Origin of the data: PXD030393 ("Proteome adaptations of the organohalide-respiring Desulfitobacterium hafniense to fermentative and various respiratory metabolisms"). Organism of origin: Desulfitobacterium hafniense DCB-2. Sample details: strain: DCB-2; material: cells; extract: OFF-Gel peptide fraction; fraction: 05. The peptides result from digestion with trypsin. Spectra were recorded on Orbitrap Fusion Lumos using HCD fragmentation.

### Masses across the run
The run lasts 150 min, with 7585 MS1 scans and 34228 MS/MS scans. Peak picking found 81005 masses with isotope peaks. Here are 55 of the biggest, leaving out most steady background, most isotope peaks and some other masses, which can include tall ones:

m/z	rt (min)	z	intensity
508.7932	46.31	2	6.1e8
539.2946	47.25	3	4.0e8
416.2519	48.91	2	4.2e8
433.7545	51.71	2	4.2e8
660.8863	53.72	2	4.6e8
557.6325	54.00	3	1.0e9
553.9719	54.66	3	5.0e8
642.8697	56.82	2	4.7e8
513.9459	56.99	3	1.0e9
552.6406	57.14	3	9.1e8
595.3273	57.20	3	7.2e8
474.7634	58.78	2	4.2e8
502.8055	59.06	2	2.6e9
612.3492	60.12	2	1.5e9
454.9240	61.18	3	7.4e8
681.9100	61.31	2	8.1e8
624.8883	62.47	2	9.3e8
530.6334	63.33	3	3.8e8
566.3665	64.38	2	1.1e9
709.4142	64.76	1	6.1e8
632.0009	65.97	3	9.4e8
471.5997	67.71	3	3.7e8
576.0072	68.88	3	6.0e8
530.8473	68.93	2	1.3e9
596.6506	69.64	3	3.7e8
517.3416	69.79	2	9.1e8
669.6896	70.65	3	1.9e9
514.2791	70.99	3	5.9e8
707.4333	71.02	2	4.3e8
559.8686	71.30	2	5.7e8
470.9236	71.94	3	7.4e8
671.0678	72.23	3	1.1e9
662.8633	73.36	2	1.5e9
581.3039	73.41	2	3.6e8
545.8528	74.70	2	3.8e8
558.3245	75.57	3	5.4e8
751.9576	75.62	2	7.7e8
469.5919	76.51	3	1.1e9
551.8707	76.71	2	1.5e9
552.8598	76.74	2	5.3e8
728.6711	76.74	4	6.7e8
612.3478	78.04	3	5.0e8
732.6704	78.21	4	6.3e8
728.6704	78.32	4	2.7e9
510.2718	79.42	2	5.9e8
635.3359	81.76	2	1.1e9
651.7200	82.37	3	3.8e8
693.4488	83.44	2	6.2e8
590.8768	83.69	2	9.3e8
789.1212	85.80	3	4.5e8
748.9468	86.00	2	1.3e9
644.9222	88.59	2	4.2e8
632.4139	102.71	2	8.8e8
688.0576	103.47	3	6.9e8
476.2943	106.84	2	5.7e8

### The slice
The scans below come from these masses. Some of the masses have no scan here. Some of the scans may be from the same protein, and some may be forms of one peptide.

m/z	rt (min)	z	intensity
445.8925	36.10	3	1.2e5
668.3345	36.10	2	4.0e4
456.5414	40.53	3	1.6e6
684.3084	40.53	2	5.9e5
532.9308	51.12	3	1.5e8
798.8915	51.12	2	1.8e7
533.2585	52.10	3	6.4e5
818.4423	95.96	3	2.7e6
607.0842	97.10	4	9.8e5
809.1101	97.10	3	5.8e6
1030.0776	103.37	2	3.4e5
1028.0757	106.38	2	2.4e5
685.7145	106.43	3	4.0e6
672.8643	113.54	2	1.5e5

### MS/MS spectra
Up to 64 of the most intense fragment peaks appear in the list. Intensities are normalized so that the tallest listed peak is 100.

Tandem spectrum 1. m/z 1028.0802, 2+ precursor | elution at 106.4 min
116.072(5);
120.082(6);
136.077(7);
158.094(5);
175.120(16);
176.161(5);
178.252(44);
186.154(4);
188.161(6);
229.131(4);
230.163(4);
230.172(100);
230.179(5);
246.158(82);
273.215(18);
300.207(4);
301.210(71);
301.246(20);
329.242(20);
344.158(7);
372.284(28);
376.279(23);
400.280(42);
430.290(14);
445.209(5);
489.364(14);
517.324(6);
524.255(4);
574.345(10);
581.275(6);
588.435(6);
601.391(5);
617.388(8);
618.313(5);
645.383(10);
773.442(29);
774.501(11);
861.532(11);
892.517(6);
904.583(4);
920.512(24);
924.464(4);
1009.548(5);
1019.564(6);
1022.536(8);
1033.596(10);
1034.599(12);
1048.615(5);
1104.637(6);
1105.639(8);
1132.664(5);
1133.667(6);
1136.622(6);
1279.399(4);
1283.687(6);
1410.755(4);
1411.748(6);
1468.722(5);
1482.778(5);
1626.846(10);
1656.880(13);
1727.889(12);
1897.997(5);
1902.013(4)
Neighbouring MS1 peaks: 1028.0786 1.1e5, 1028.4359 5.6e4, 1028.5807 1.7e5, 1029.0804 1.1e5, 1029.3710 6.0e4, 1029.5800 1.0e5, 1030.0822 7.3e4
Best hit: [TMT6plex]-AVPFGSYGWSGEVIK[TMT6plex] (confidence 99%)
Interpreted peaks:
| m/z | ion |
|---|---|
| 120.082 | Imm-F |
| 136.077 | Imm-Y |
| 230.172 | whole tag |
| 273.215 | a1 |
| 301.210 | b1 |
| 372.284 | a2 |
| 376.279 | y1 |
| 400.280 | b2 |
| 489.364 | y2 |
| 588.435 | y3 |
| 774.501 | y5 |
| 861.532 | y6 |
| 1019.564 | prec-NH3 2+ |
| 1104.637 | y8 |
| 1105.639 | y8 isotope |
| 1411.748 | y11 |
Further peaks fit a co-eluting peptide: [TMT6plex]-VTSGAQFIVTQLGYDAR (2+), giving y1 175.120, y2 246.158, b2 430.290, b3 517.324, y4 524.255, b4 574.345, y5 581.275, b5 645.383, b6 773.442, b7 920.512, y9 1022.536, b8 1033.596, b9 1132.664, y12 1410.755

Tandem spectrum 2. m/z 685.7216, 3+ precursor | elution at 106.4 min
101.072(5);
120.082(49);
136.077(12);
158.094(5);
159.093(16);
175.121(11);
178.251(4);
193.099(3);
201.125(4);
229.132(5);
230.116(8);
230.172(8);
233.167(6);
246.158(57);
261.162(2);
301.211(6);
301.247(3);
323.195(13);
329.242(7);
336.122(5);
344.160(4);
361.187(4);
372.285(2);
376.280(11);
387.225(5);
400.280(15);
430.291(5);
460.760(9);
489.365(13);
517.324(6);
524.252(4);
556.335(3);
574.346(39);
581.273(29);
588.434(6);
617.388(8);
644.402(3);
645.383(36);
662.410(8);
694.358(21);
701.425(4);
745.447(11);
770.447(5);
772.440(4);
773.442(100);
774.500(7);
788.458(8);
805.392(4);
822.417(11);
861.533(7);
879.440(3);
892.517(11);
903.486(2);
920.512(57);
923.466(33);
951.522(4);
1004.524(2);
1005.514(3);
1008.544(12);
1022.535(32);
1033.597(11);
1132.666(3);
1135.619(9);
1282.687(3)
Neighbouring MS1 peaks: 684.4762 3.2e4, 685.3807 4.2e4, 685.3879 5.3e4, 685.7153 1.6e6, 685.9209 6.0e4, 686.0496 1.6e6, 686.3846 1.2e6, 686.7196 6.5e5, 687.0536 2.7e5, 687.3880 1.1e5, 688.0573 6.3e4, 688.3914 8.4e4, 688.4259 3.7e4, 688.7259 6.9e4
Same neutral mass as scan 1, at another charge and at about the same time. Recurring here: that scan's b1, b2, y1, y2, y3, y5 and y6.
Best hit: [TMT6plex]-AVPFGSYGWSGEVIK[TMT6plex] (confidence 99%)
Interpreted peaks:
| m/z | ion |
|---|---|
| 120.082 | Imm-F |
| 136.077 | Imm-Y |
| 159.093 | Imm-W |
| 230.172 | whole tag |
| 301.211 | b1 |
| 372.285 | a2 |
| 376.280 | y1 |
| 400.280 | b2 |
| 489.365 | y2 |
| 588.434 | y3 |
| 644.402 | b4 |
| 701.425 | b5 |
| 770.447 | b6-H2O |
| 774.500 | y5 |
| 788.458 | b6 |
| 861.533 | y6 |
| 951.522 | b7 |
| 1008.544 | b8 |
Further peaks fit a co-eluting peptide: [TMT6plex]-VTSGAQFIVTQLGYDAR (3+), giving y1 175.121, y2 246.158, y3 361.187, b2 430.291, b3 517.324, y4 524.252, b4 574.346, y5 581.273, b5 645.383, y6 694.358, b6 773.442, y7 822.417, b7 920.512, y8 923.466, y9 1022.535, b8 1033.597, b9 1132.666, y10 1135.619, y11 1282.687

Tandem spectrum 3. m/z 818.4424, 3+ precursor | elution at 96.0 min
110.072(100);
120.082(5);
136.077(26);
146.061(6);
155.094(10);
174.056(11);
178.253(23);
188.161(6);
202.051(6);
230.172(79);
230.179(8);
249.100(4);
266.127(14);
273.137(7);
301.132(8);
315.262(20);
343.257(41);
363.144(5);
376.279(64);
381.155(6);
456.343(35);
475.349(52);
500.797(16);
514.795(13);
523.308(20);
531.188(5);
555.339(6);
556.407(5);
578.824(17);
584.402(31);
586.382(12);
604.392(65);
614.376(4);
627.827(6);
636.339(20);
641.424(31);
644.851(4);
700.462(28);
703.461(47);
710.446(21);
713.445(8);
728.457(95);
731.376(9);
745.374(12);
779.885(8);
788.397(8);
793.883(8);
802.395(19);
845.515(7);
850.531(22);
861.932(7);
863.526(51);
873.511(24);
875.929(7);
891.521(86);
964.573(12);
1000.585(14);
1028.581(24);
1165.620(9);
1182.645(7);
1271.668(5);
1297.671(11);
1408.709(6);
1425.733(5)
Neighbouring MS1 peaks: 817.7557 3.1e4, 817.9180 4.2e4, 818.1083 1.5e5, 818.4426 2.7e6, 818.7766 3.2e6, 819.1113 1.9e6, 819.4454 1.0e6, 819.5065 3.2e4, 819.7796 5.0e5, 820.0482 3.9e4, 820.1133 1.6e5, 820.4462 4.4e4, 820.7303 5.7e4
Best hit: [TMT6plex]-ILQGSYHQDW[Dioxidation]NFVEVK[TMT6plex] (confidence 90%)
Interpreted peaks:
| m/z | ion |
|---|---|
| 110.072 | Imm-H |
| 120.082 | Imm-F |
| 136.077 | Imm-Y |
| 230.172 | whole tag |
| 266.127 | int(HQ) |
| 273.137 | int(YH-CO) |
| 301.132 | int(YH) |
| 315.262 | a1 |
| 343.257 | b1 |
| 376.279 | y1 |
| 381.155 | int(HQD) |
| 456.343 | b2 |
| 475.349 | y2 |
| 514.795 | b7 2+ |
| 556.407 | a3 |
| 578.824 | b8 2+ |
| 584.402 | b3 |
| 586.382 | y3-H2O |
| 604.392 | y3 |
| 627.827 | b9-NH3 2+ |
| 636.339 | b9 2+ |
| 641.424 | b4 |
| 700.462 | a5 |
| 703.461 | y4 |
| 710.446 | b5-H2O |
| 728.457 | b5 |
| 745.374 | b10 2+ |
| 793.883 | b11-NH3 2+ |
| 802.395 | b11 2+ |
| 850.531 | y5 |
| 863.526 | a6 |
| 873.511 | b6-H2O |
| 875.929 | b12 2+ |
| 891.521 | b6 |
| 964.573 | y6 |
| 1000.585 | a7 |
| 1028.581 | b7 |
| 1165.620 | y7-NH3 |
| 1182.645 | y7 |
| 1271.668 | b9 |
| 1297.671 | y8 |
| 1408.709 | y9-NH3 |
| 1425.733 | y9 |

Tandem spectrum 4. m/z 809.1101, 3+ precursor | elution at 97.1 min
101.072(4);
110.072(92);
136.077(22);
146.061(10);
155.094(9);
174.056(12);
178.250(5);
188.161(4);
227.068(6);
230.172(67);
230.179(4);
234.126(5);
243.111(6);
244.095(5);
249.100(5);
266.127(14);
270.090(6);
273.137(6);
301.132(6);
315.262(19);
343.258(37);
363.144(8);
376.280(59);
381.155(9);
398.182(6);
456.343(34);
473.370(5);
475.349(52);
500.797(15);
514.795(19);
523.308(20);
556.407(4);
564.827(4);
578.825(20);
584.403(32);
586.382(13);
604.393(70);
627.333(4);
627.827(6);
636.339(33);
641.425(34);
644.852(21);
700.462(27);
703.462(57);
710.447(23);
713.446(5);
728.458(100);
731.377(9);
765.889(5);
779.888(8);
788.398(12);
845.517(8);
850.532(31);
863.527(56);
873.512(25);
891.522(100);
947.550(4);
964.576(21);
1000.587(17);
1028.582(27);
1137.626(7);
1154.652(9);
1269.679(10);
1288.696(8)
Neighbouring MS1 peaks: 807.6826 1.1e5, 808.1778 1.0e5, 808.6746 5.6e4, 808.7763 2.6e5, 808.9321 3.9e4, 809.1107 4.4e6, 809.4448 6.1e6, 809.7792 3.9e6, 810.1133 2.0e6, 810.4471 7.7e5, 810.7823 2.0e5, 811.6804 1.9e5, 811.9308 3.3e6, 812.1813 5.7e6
Compared with scan 3, the neutral mass is about 28.00 Da lighter. Recurring here: that scan's b8 2+, b9 2+, y1, y2, y3, y4, y5 and y6. Shifted by that mass, divided by the ion's charge: that scan's b10 2+ to 731.377, b11 2+ to 788.398, y7 to 1154.652, y8 to 1269.679.
Best hit: [TMT6plex]-ILQGSYHQDW[Trp->Kynurenin]NFVEVK[TMT6plex] (confidence 90%)
Interpreted peaks:
| m/z | ion |
|---|---|
| 101.072 | Imm-Q |
| 110.072 | Imm-H |
| 136.077 | Imm-Y |
| 230.172 | whole tag |
| 244.095 | int(QD) |
| 266.127 | int(HQ) |
| 273.137 | int(YH-CO) |
| 301.132 | int(YH) |
| 315.262 | a1 |
| 343.258 | b1 |
| 376.280 | y1 |
| 381.155 | int(HQD) |
| 456.343 | b2 |
| 475.349 | y2 |
| 514.795 | b7 2+ |
| 556.407 | a3 |
| 578.825 | b8 2+ |
| 584.403 | b3 |
| 586.382 | y3-H2O |
| 604.393 | y3 |
| 627.333 | b9-H2O 2+ |
| 627.827 | b9-NH3 2+ |
| 636.339 | b9 2+ |
| 641.425 | b4 |
| 700.462 | a5 |
| 703.462 | y4 |
| 710.447 | b5-H2O |
| 728.458 | b5 |
| 731.377 | b10 2+ |
| 779.888 | b11-NH3 2+ |
| 788.398 | b11 2+ |
| 850.532 | y5 |
| 863.527 | a6 |
| 873.512 | b6-H2O |
| 891.522 | b6 |
| 947.550 | y6-NH3 |
| 964.576 | y6 |
| 1000.587 | a7 |
| 1028.582 | b7 |
| 1137.626 | y7-NH3 |
| 1154.652 | y7 |
| 1269.679 | y8 |

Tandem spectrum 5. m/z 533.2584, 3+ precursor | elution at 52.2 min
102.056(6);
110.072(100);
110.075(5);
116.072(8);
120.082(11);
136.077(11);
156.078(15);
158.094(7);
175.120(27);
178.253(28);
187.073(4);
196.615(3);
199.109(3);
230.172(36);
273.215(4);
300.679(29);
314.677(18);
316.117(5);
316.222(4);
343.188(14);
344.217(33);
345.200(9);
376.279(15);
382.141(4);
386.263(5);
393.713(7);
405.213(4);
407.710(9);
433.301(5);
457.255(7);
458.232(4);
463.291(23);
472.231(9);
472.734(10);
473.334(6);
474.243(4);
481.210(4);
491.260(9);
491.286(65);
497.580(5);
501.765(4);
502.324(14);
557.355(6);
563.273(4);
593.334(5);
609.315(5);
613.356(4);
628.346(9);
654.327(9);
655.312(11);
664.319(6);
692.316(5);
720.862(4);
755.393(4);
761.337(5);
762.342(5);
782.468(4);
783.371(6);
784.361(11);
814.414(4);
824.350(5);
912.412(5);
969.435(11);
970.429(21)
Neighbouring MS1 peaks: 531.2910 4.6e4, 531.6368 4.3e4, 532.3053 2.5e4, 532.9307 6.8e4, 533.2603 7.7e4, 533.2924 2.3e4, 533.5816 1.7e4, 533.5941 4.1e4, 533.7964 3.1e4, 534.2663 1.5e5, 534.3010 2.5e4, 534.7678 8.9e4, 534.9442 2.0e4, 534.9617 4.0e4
Best hit: [TMT6plex]-NFHGEEYSTQ[Deamidated]R (confidence 85%); or [TMT6plex]-NFHGEEYSTQR selected as M+1 (confidence 10%)
A deamidated peptide is hard to tell from a heavier isotope of the unmodified one.
Interpreted peaks, taking the likeliest candidate:
| m/z | ion |
|---|---|
| 102.056 | Imm-E |
| 110.072 | Imm-H |
| 120.082 | Imm-F |
| 136.077 | Imm-Y |
| 158.094 | y1-NH3 |
| 175.120 | y1 |
| 187.073 | int(GE) |
| 230.172 | whole tag |
| 314.677 | b3 2+ |
| 316.117 | int(GEE) |
| 316.222 | a1 |
| 343.188 | b4 2+ |
| 344.217 | b1 |
| 405.213 | y3 |
| 407.710 | b5 2+ |
| 463.291 | a2 |
| 472.231 | b6 2+ |
| 472.734 | b6 2+ isotope |
| 491.286 | b2 |
| 628.346 | b3 |
| 655.312 | y5 |
| 784.361 | y6 |
| 814.414 | b5 |
| 970.429 | y8 |

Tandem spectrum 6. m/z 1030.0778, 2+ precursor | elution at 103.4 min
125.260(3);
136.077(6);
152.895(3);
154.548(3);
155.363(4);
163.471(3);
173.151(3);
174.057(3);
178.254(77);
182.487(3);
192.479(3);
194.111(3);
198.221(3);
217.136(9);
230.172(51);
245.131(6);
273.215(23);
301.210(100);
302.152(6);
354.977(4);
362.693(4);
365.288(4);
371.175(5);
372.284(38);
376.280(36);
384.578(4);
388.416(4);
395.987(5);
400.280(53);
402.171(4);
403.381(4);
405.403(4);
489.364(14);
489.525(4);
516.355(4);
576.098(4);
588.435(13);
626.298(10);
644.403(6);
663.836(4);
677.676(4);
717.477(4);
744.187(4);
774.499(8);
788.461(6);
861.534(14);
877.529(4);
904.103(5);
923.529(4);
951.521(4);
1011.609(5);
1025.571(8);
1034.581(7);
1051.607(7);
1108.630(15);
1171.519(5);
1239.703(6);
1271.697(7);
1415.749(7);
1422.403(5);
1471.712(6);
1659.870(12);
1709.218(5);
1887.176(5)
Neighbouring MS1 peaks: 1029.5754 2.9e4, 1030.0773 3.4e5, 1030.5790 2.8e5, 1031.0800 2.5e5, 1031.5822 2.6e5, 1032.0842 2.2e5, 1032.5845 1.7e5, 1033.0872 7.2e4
Against scan 1, the neutral mass is about 4.00 Da heavier. Shared peaks include scan 1's b1, b2, y1, y2, y3, y5 and y6. Shifted by that mass: scan 1's y8 to 1108.630, y11 to 1415.749.
Best hit: [TMT6plex]-AVPFGSYGW[Trp->Kynurenin]SGEVIK[TMT6plex] (confidence 90%)
Interpreted peaks:
| m/z | ion |
|---|---|
| 136.077 | Imm-Y |
| 217.136 | int(PF-CO) |
| 230.172 | whole tag |
| 245.131 | int(PF) |
| 273.215 | a1 |
| 301.210 | b1 |
| 302.152 | int(PFG) |
| 372.284 | a2 |
| 376.280 | y1 |
| 400.280 | b2 |
| 489.364 | y2 |
| 588.435 | y3 |
| 644.403 | b4 |
| 717.477 | y4 |
| 774.499 | y5 |
| 788.461 | b6 |
| 861.534 | y6 |
| 923.529 | a7 |
| 951.521 | b7 |
| 1034.581 | y7-NH3 |
| 1051.607 | y7 |
| 1108.630 | y8 |
| 1271.697 | y9 |
| 1415.749 | y11 |
| 1471.712 | b12 |
| 1659.870 | y13 |

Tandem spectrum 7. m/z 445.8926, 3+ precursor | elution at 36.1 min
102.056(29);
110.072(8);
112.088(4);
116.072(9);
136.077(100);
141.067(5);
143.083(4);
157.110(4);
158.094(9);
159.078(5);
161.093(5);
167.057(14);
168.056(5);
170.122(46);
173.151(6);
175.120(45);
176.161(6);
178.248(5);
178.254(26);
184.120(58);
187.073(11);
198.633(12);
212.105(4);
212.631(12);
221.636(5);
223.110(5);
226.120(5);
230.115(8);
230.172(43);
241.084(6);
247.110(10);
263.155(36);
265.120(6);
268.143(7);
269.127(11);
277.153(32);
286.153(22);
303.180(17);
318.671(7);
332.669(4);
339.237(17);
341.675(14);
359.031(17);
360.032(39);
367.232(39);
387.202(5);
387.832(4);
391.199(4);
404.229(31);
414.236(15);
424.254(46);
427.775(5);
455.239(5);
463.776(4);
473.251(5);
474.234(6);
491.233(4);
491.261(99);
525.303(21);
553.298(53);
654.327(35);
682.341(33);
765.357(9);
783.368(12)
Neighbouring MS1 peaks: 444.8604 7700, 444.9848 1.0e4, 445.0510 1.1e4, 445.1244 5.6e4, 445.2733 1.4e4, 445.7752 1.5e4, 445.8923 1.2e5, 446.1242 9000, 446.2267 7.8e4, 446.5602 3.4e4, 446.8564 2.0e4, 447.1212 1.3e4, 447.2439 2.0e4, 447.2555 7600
Best hit: [TMT6plex]-HGEEYSTQR (confidence 99%)
Interpreted peaks:
| m/z | ion |
|---|---|
| 102.056 | Imm-E |
| 110.072 | Imm-H |
| 112.088 | Imm-R-NH3 |
| 136.077 | Imm-Y |
| 157.110 | y1-H2O |
| 158.094 | y1-NH3 |
| 159.078 | int(GE-CO) |
| 175.120 | y1 |
| 184.120 | b1 2+ |
| 187.073 | int(GE) |
| 212.105 | int(TQ-H2O) |
| 212.631 | b2 2+ |
| 230.115 | int(TQ) |
| 230.172 | whole tag |
| 277.153 | b3 2+ |
| 286.153 | y2-NH3 |
| 303.180 | y2 |
| 332.669 | b4-H2O 2+ |
| 339.237 | a1 |
| 341.675 | b4 2+ |
| 367.232 | b1 |
| 387.202 | y3-NH3 |
| 404.229 | y3 |
| 424.254 | b2 |
| 473.251 | y4-H2O |
| 474.234 | y4-NH3 |
| 491.261 | y4 |
| 525.303 | a3 |
| 553.298 | b3 |
| 654.327 | y5 |
| 682.341 | b4 |
| 765.357 | y6-H2O |
| 783.368 | y6 |

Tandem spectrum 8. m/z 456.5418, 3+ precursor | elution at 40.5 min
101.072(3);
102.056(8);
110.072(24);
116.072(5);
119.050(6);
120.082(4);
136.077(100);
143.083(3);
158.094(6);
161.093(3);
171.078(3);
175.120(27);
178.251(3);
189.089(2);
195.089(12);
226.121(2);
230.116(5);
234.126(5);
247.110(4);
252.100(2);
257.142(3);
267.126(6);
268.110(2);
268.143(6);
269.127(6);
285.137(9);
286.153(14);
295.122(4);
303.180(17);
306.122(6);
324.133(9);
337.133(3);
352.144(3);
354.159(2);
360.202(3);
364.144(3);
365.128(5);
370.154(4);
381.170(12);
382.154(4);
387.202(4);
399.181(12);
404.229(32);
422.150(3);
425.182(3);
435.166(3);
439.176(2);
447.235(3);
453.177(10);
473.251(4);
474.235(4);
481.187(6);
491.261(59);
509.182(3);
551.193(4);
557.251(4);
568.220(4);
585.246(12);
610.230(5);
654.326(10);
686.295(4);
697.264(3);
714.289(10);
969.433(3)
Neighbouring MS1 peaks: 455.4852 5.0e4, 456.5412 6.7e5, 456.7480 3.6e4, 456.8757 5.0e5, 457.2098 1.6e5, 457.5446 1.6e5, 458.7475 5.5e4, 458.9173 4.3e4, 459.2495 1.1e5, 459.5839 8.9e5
Compared with scan 7, this peptide measures about 31.95 Da heavier. Recurring here: scan 7's y1, y2, y3, y4 and y5. Moved by the same mass: scan 7's b1 to 399.181 (b3 here), b3 to 585.246 (b5 here), b4 to 714.289 (b6 here).
Best hit: NFHGEEYSTQR (confidence 99%)
Interpreted peaks:
| m/z | ion |
|---|---|
| 101.072 | Imm-Q |
| 102.056 | Imm-E |
| 110.072 | Imm-H |
| 120.082 | Imm-F |
| 136.077 | Imm-Y |
| 158.094 | y1-NH3 |
| 161.093 | int(ST-CO) |
| 171.078 | int(ST-H2O) |
| 175.120 | y1 |
| 189.089 | int(ST) |
| 195.089 | int(HG) |
| 230.116 | int(TQ) |
| 234.126 | a2 |
| 257.142 | int(FH-CO) |
| 285.137 | int(FH) |
| 286.153 | y2-NH3 |
| 303.180 | y2 |
| 306.122 | int(HGE-H2O) |
| 324.133 | int(HGE) |
| 381.170 | b3-H2O |
| 382.154 | b3-NH3 |
| 387.202 | y3-NH3 |
| 399.181 | b3 |
| 404.229 | y3 |
| 439.176 | b7 2+ |
| 453.177 | int(HGEE) |
| 473.251 | y4-H2O |
| 474.235 | y4-NH3 |
| 491.261 | y4 |
| 557.251 | a5 |
| 568.220 | b5-NH3 |
| 585.246 | b5 |
| 654.326 | y5 |
| 686.295 | a6 |
| 697.264 | b6-NH3 |
| 714.289 | b6 |
| 969.433 | y8 |

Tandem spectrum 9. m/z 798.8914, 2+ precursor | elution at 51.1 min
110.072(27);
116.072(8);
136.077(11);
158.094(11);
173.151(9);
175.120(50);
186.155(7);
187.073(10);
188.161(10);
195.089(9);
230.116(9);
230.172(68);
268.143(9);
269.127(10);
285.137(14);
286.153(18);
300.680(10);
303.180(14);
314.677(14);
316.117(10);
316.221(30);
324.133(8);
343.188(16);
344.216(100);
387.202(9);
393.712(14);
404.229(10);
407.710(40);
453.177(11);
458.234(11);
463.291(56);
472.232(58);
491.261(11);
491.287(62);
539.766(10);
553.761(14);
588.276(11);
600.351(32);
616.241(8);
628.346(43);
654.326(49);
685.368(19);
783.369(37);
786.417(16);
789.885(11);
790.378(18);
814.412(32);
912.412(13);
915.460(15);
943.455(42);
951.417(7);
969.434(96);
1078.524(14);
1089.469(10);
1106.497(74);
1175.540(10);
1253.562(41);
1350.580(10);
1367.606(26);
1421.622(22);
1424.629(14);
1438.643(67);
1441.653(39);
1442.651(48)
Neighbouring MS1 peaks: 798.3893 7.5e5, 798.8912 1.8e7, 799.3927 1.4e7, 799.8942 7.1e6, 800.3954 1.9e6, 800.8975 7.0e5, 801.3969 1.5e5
Compared with scan 8, the neutral mass is about 229.16 Da heavier. Recurring here: that scan's y1, y2, y3, y4, y5 and y8. Shifted by that mass, divided by the ion's charge: scan 8's b3 to 628.346, b5 to 814.412, b6 to 943.455, b7 2+ to 553.761.
Best hit: [TMT6plex]-NFHGEEYSTQR (confidence 99%)
Interpreted peaks:
| m/z | ion |
|---|---|
| 110.072 | Imm-H |
| 136.077 | Imm-Y |
| 158.094 | y1-NH3 |
| 175.120 | y1 |
| 187.073 | int(GE) |
| 195.089 | int(HG) |
| 230.116 | int(TQ) |
| 230.172 | whole tag |
| 285.137 | int(FH) |
| 286.153 | y2-NH3 |
| 303.180 | y2 |
| 316.117 | int(GEE) |
| 316.221 | a1 |
| 324.133 | int(HGE) |
| 344.216 | b1 |
| 387.202 | y3-NH3 |
| 404.229 | y3 |
| 407.710 | b5 2+ |
| 453.177 | int(HGEE) |
| 463.291 | a2 |
| 472.232 | b6 2+ |
| 491.261 | y4 |
| 491.287 | b2 |
| 553.761 | b7 2+ |
| 588.276 | b8-H2O 2+ |
| 600.351 | a3 |
| 628.346 | b3 |
| 654.326 | y5 |
| 685.368 | b4 |
| 783.369 | y6 |
| 786.417 | a5 |
| 789.885 | prec-H2O 2+ |
| 790.378 | prec-NH3 2+ |
| 814.412 | b5 |
| 912.412 | y7 |
| 915.460 | a6 |
| 943.455 | b6 |
| 951.417 | y8-H2O |
| 969.434 | y8 |
| 1089.469 | y9-NH3 |
| 1106.497 | y9 |
| 1175.540 | b8-H2O |
| 1253.562 | y10 |

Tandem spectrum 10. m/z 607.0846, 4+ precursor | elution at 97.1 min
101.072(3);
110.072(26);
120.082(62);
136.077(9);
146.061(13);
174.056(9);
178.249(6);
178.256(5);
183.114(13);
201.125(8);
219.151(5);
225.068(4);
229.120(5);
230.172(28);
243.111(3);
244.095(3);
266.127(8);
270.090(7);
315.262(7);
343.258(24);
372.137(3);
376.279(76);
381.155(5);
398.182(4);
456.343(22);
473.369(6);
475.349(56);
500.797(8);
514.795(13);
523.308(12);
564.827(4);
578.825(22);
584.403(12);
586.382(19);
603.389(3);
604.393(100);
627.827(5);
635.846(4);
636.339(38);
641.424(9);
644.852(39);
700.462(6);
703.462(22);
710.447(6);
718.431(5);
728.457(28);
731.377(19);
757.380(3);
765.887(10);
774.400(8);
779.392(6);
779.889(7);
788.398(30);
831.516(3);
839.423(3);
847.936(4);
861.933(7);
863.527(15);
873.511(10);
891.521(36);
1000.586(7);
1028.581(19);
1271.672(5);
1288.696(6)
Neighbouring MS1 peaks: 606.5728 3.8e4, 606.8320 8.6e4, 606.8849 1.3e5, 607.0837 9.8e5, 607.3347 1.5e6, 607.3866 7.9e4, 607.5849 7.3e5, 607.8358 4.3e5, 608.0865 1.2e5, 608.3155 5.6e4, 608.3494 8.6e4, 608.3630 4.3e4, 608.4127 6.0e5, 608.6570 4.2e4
Same neutral mass as scan 4, at another charge and at about the same time. The peaks in common include scan 4's b8 2+, b9 2+, b10 2+, b11 2+, y1, y2, y3 and y4.
Best hit: [TMT6plex]-ILQGSYHQDW[Trp->Kynurenin]NFVEVK[TMT6plex] (confidence 90%)
Interpreted peaks:
| m/z | ion |
|---|---|
| 101.072 | Imm-Q |
| 110.072 | Imm-H |
| 120.082 | Imm-F |
| 136.077 | Imm-Y |
| 201.125 | int(VE-CO) |
| 229.120 | int(VE) |
| 230.172 | whole tag |
| 244.095 | int(QD) |
| 266.127 | int(HQ) |
| 315.262 | a1 |
| 343.258 | b1 |
| 376.279 | y1 |
| 381.155 | int(HQD) |
| 456.343 | b2 |
| 475.349 | y2 |
| 514.795 | b7 2+ |
| 578.825 | b8 2+ |
| 584.403 | b3 |
| 586.382 | y3-H2O |
| 604.393 | y3 |
| 627.827 | b9-NH3 2+ |
| 636.339 | b9 2+ |
| 641.424 | b4 |
| 700.462 | a5 |
| 703.462 | y4 |
| 710.447 | b5-H2O |
| 728.457 | b5 |
| 731.377 | b10 2+ |
| 779.392 | b11-H2O 2+ |
| 779.889 | b11-NH3 2+ |
| 788.398 | b11 2+ |
| 861.933 | b12 2+ |
| 863.527 | a6 |
| 873.511 | b6-H2O |
| 891.521 | b6 |
| 1000.586 | a7 |
| 1028.581 | b7 |
| 1271.672 | b9 |

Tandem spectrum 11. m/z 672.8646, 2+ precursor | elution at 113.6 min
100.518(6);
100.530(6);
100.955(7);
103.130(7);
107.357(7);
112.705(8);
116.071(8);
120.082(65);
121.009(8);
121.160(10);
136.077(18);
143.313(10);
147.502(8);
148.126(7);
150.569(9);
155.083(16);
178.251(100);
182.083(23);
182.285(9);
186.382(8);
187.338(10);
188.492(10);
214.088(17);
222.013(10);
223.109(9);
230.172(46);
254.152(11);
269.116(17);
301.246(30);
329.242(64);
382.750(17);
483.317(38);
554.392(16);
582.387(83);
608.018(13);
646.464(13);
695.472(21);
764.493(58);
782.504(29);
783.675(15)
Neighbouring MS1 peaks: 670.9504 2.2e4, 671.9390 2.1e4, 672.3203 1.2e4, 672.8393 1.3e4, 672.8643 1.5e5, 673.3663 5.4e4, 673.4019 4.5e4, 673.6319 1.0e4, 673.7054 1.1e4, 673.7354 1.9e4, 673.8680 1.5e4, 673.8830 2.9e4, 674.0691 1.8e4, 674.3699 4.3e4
Best hit: [TMT6plex]-VPGVLSFM[Oxidation]SY (confidence 99%)
Interpreted peaks:
| m/z | ion |
|---|---|
| 120.082 | Imm-F |
| 136.077 | Imm-Y |
| 155.083 | int(PG) |
| 182.083 | y1 |
| 230.172 | whole tag |
| 254.152 | int(PGV) |
| 269.116 | y2 |
| 301.246 | a1 |
| 329.242 | b1 |
| 483.317 | b3 |
| 554.392 | a4 |
| 582.387 | b4 |
| 695.472 | b5 |
| 764.493 | b6-H2O |
| 782.504 | b6 |

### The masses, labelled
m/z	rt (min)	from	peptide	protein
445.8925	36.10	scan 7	[TMT6plex]-HGEEYSTQR	Beta-lactamase domain protein (B8G130)
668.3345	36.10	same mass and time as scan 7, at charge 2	[TMT6plex]-HGEEYSTQR	Beta-lactamase domain protein (B8G130)
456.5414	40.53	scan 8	NFHGEEYSTQR	Beta-lactamase domain protein (B8G130)
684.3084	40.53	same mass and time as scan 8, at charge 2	NFHGEEYSTQR	Beta-lactamase domain protein (B8G130)
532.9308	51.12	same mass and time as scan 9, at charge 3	[TMT6plex]-NFHGEEYSTQR	Beta-lactamase domain protein (B8G130)
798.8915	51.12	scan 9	[TMT6plex]-NFHGEEYSTQR	Beta-lactamase domain protein (B8G130)
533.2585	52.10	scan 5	[TMT6plex]-NFHGEEYSTQ[Deamidated]R	Beta-lactamase domain protein (B8G130)
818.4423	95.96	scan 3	[TMT6plex]-ILQGSYHQDW[Dioxidation]NFVEVK[TMT6plex]	Beta-lactamase domain protein (B8G130)
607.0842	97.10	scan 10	[TMT6plex]-ILQGSYHQDW[Trp->Kynurenin]NFVEVK[TMT6plex]	Beta-lactamase domain protein (B8G130)
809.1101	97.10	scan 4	[TMT6plex]-ILQGSYHQDW[Trp->Kynurenin]NFVEVK[TMT6plex]	Beta-lactamase domain protein (B8G130)
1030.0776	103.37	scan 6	[TMT6plex]-AVPFGSYGW[Trp->Kynurenin]SGEVIK[TMT6plex]	Beta-lactamase domain protein (B8G130)
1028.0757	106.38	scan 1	[TMT6plex]-AVPFGSYGWSGEVIK[TMT6plex]	Beta-lactamase domain protein (B8G130)
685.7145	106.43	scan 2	[TMT6plex]-AVPFGSYGWSGEVIK[TMT6plex]	Beta-lactamase domain protein (B8G130)
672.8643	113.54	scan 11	[TMT6plex]-VPGVLSFM[Oxidation]SY	Cytochrome bd ubiquinol oxidase subunit I (B8G248)

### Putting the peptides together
- Scans 1, 2, 3, 4, 5, 6, 7, 8, 9 and 10: 4 peptides of Beta-lactamase domain protein (Dhaf_1187, B8G130). These scans cover residues 21-31, 109-124 and 338-352 of its 396 residues.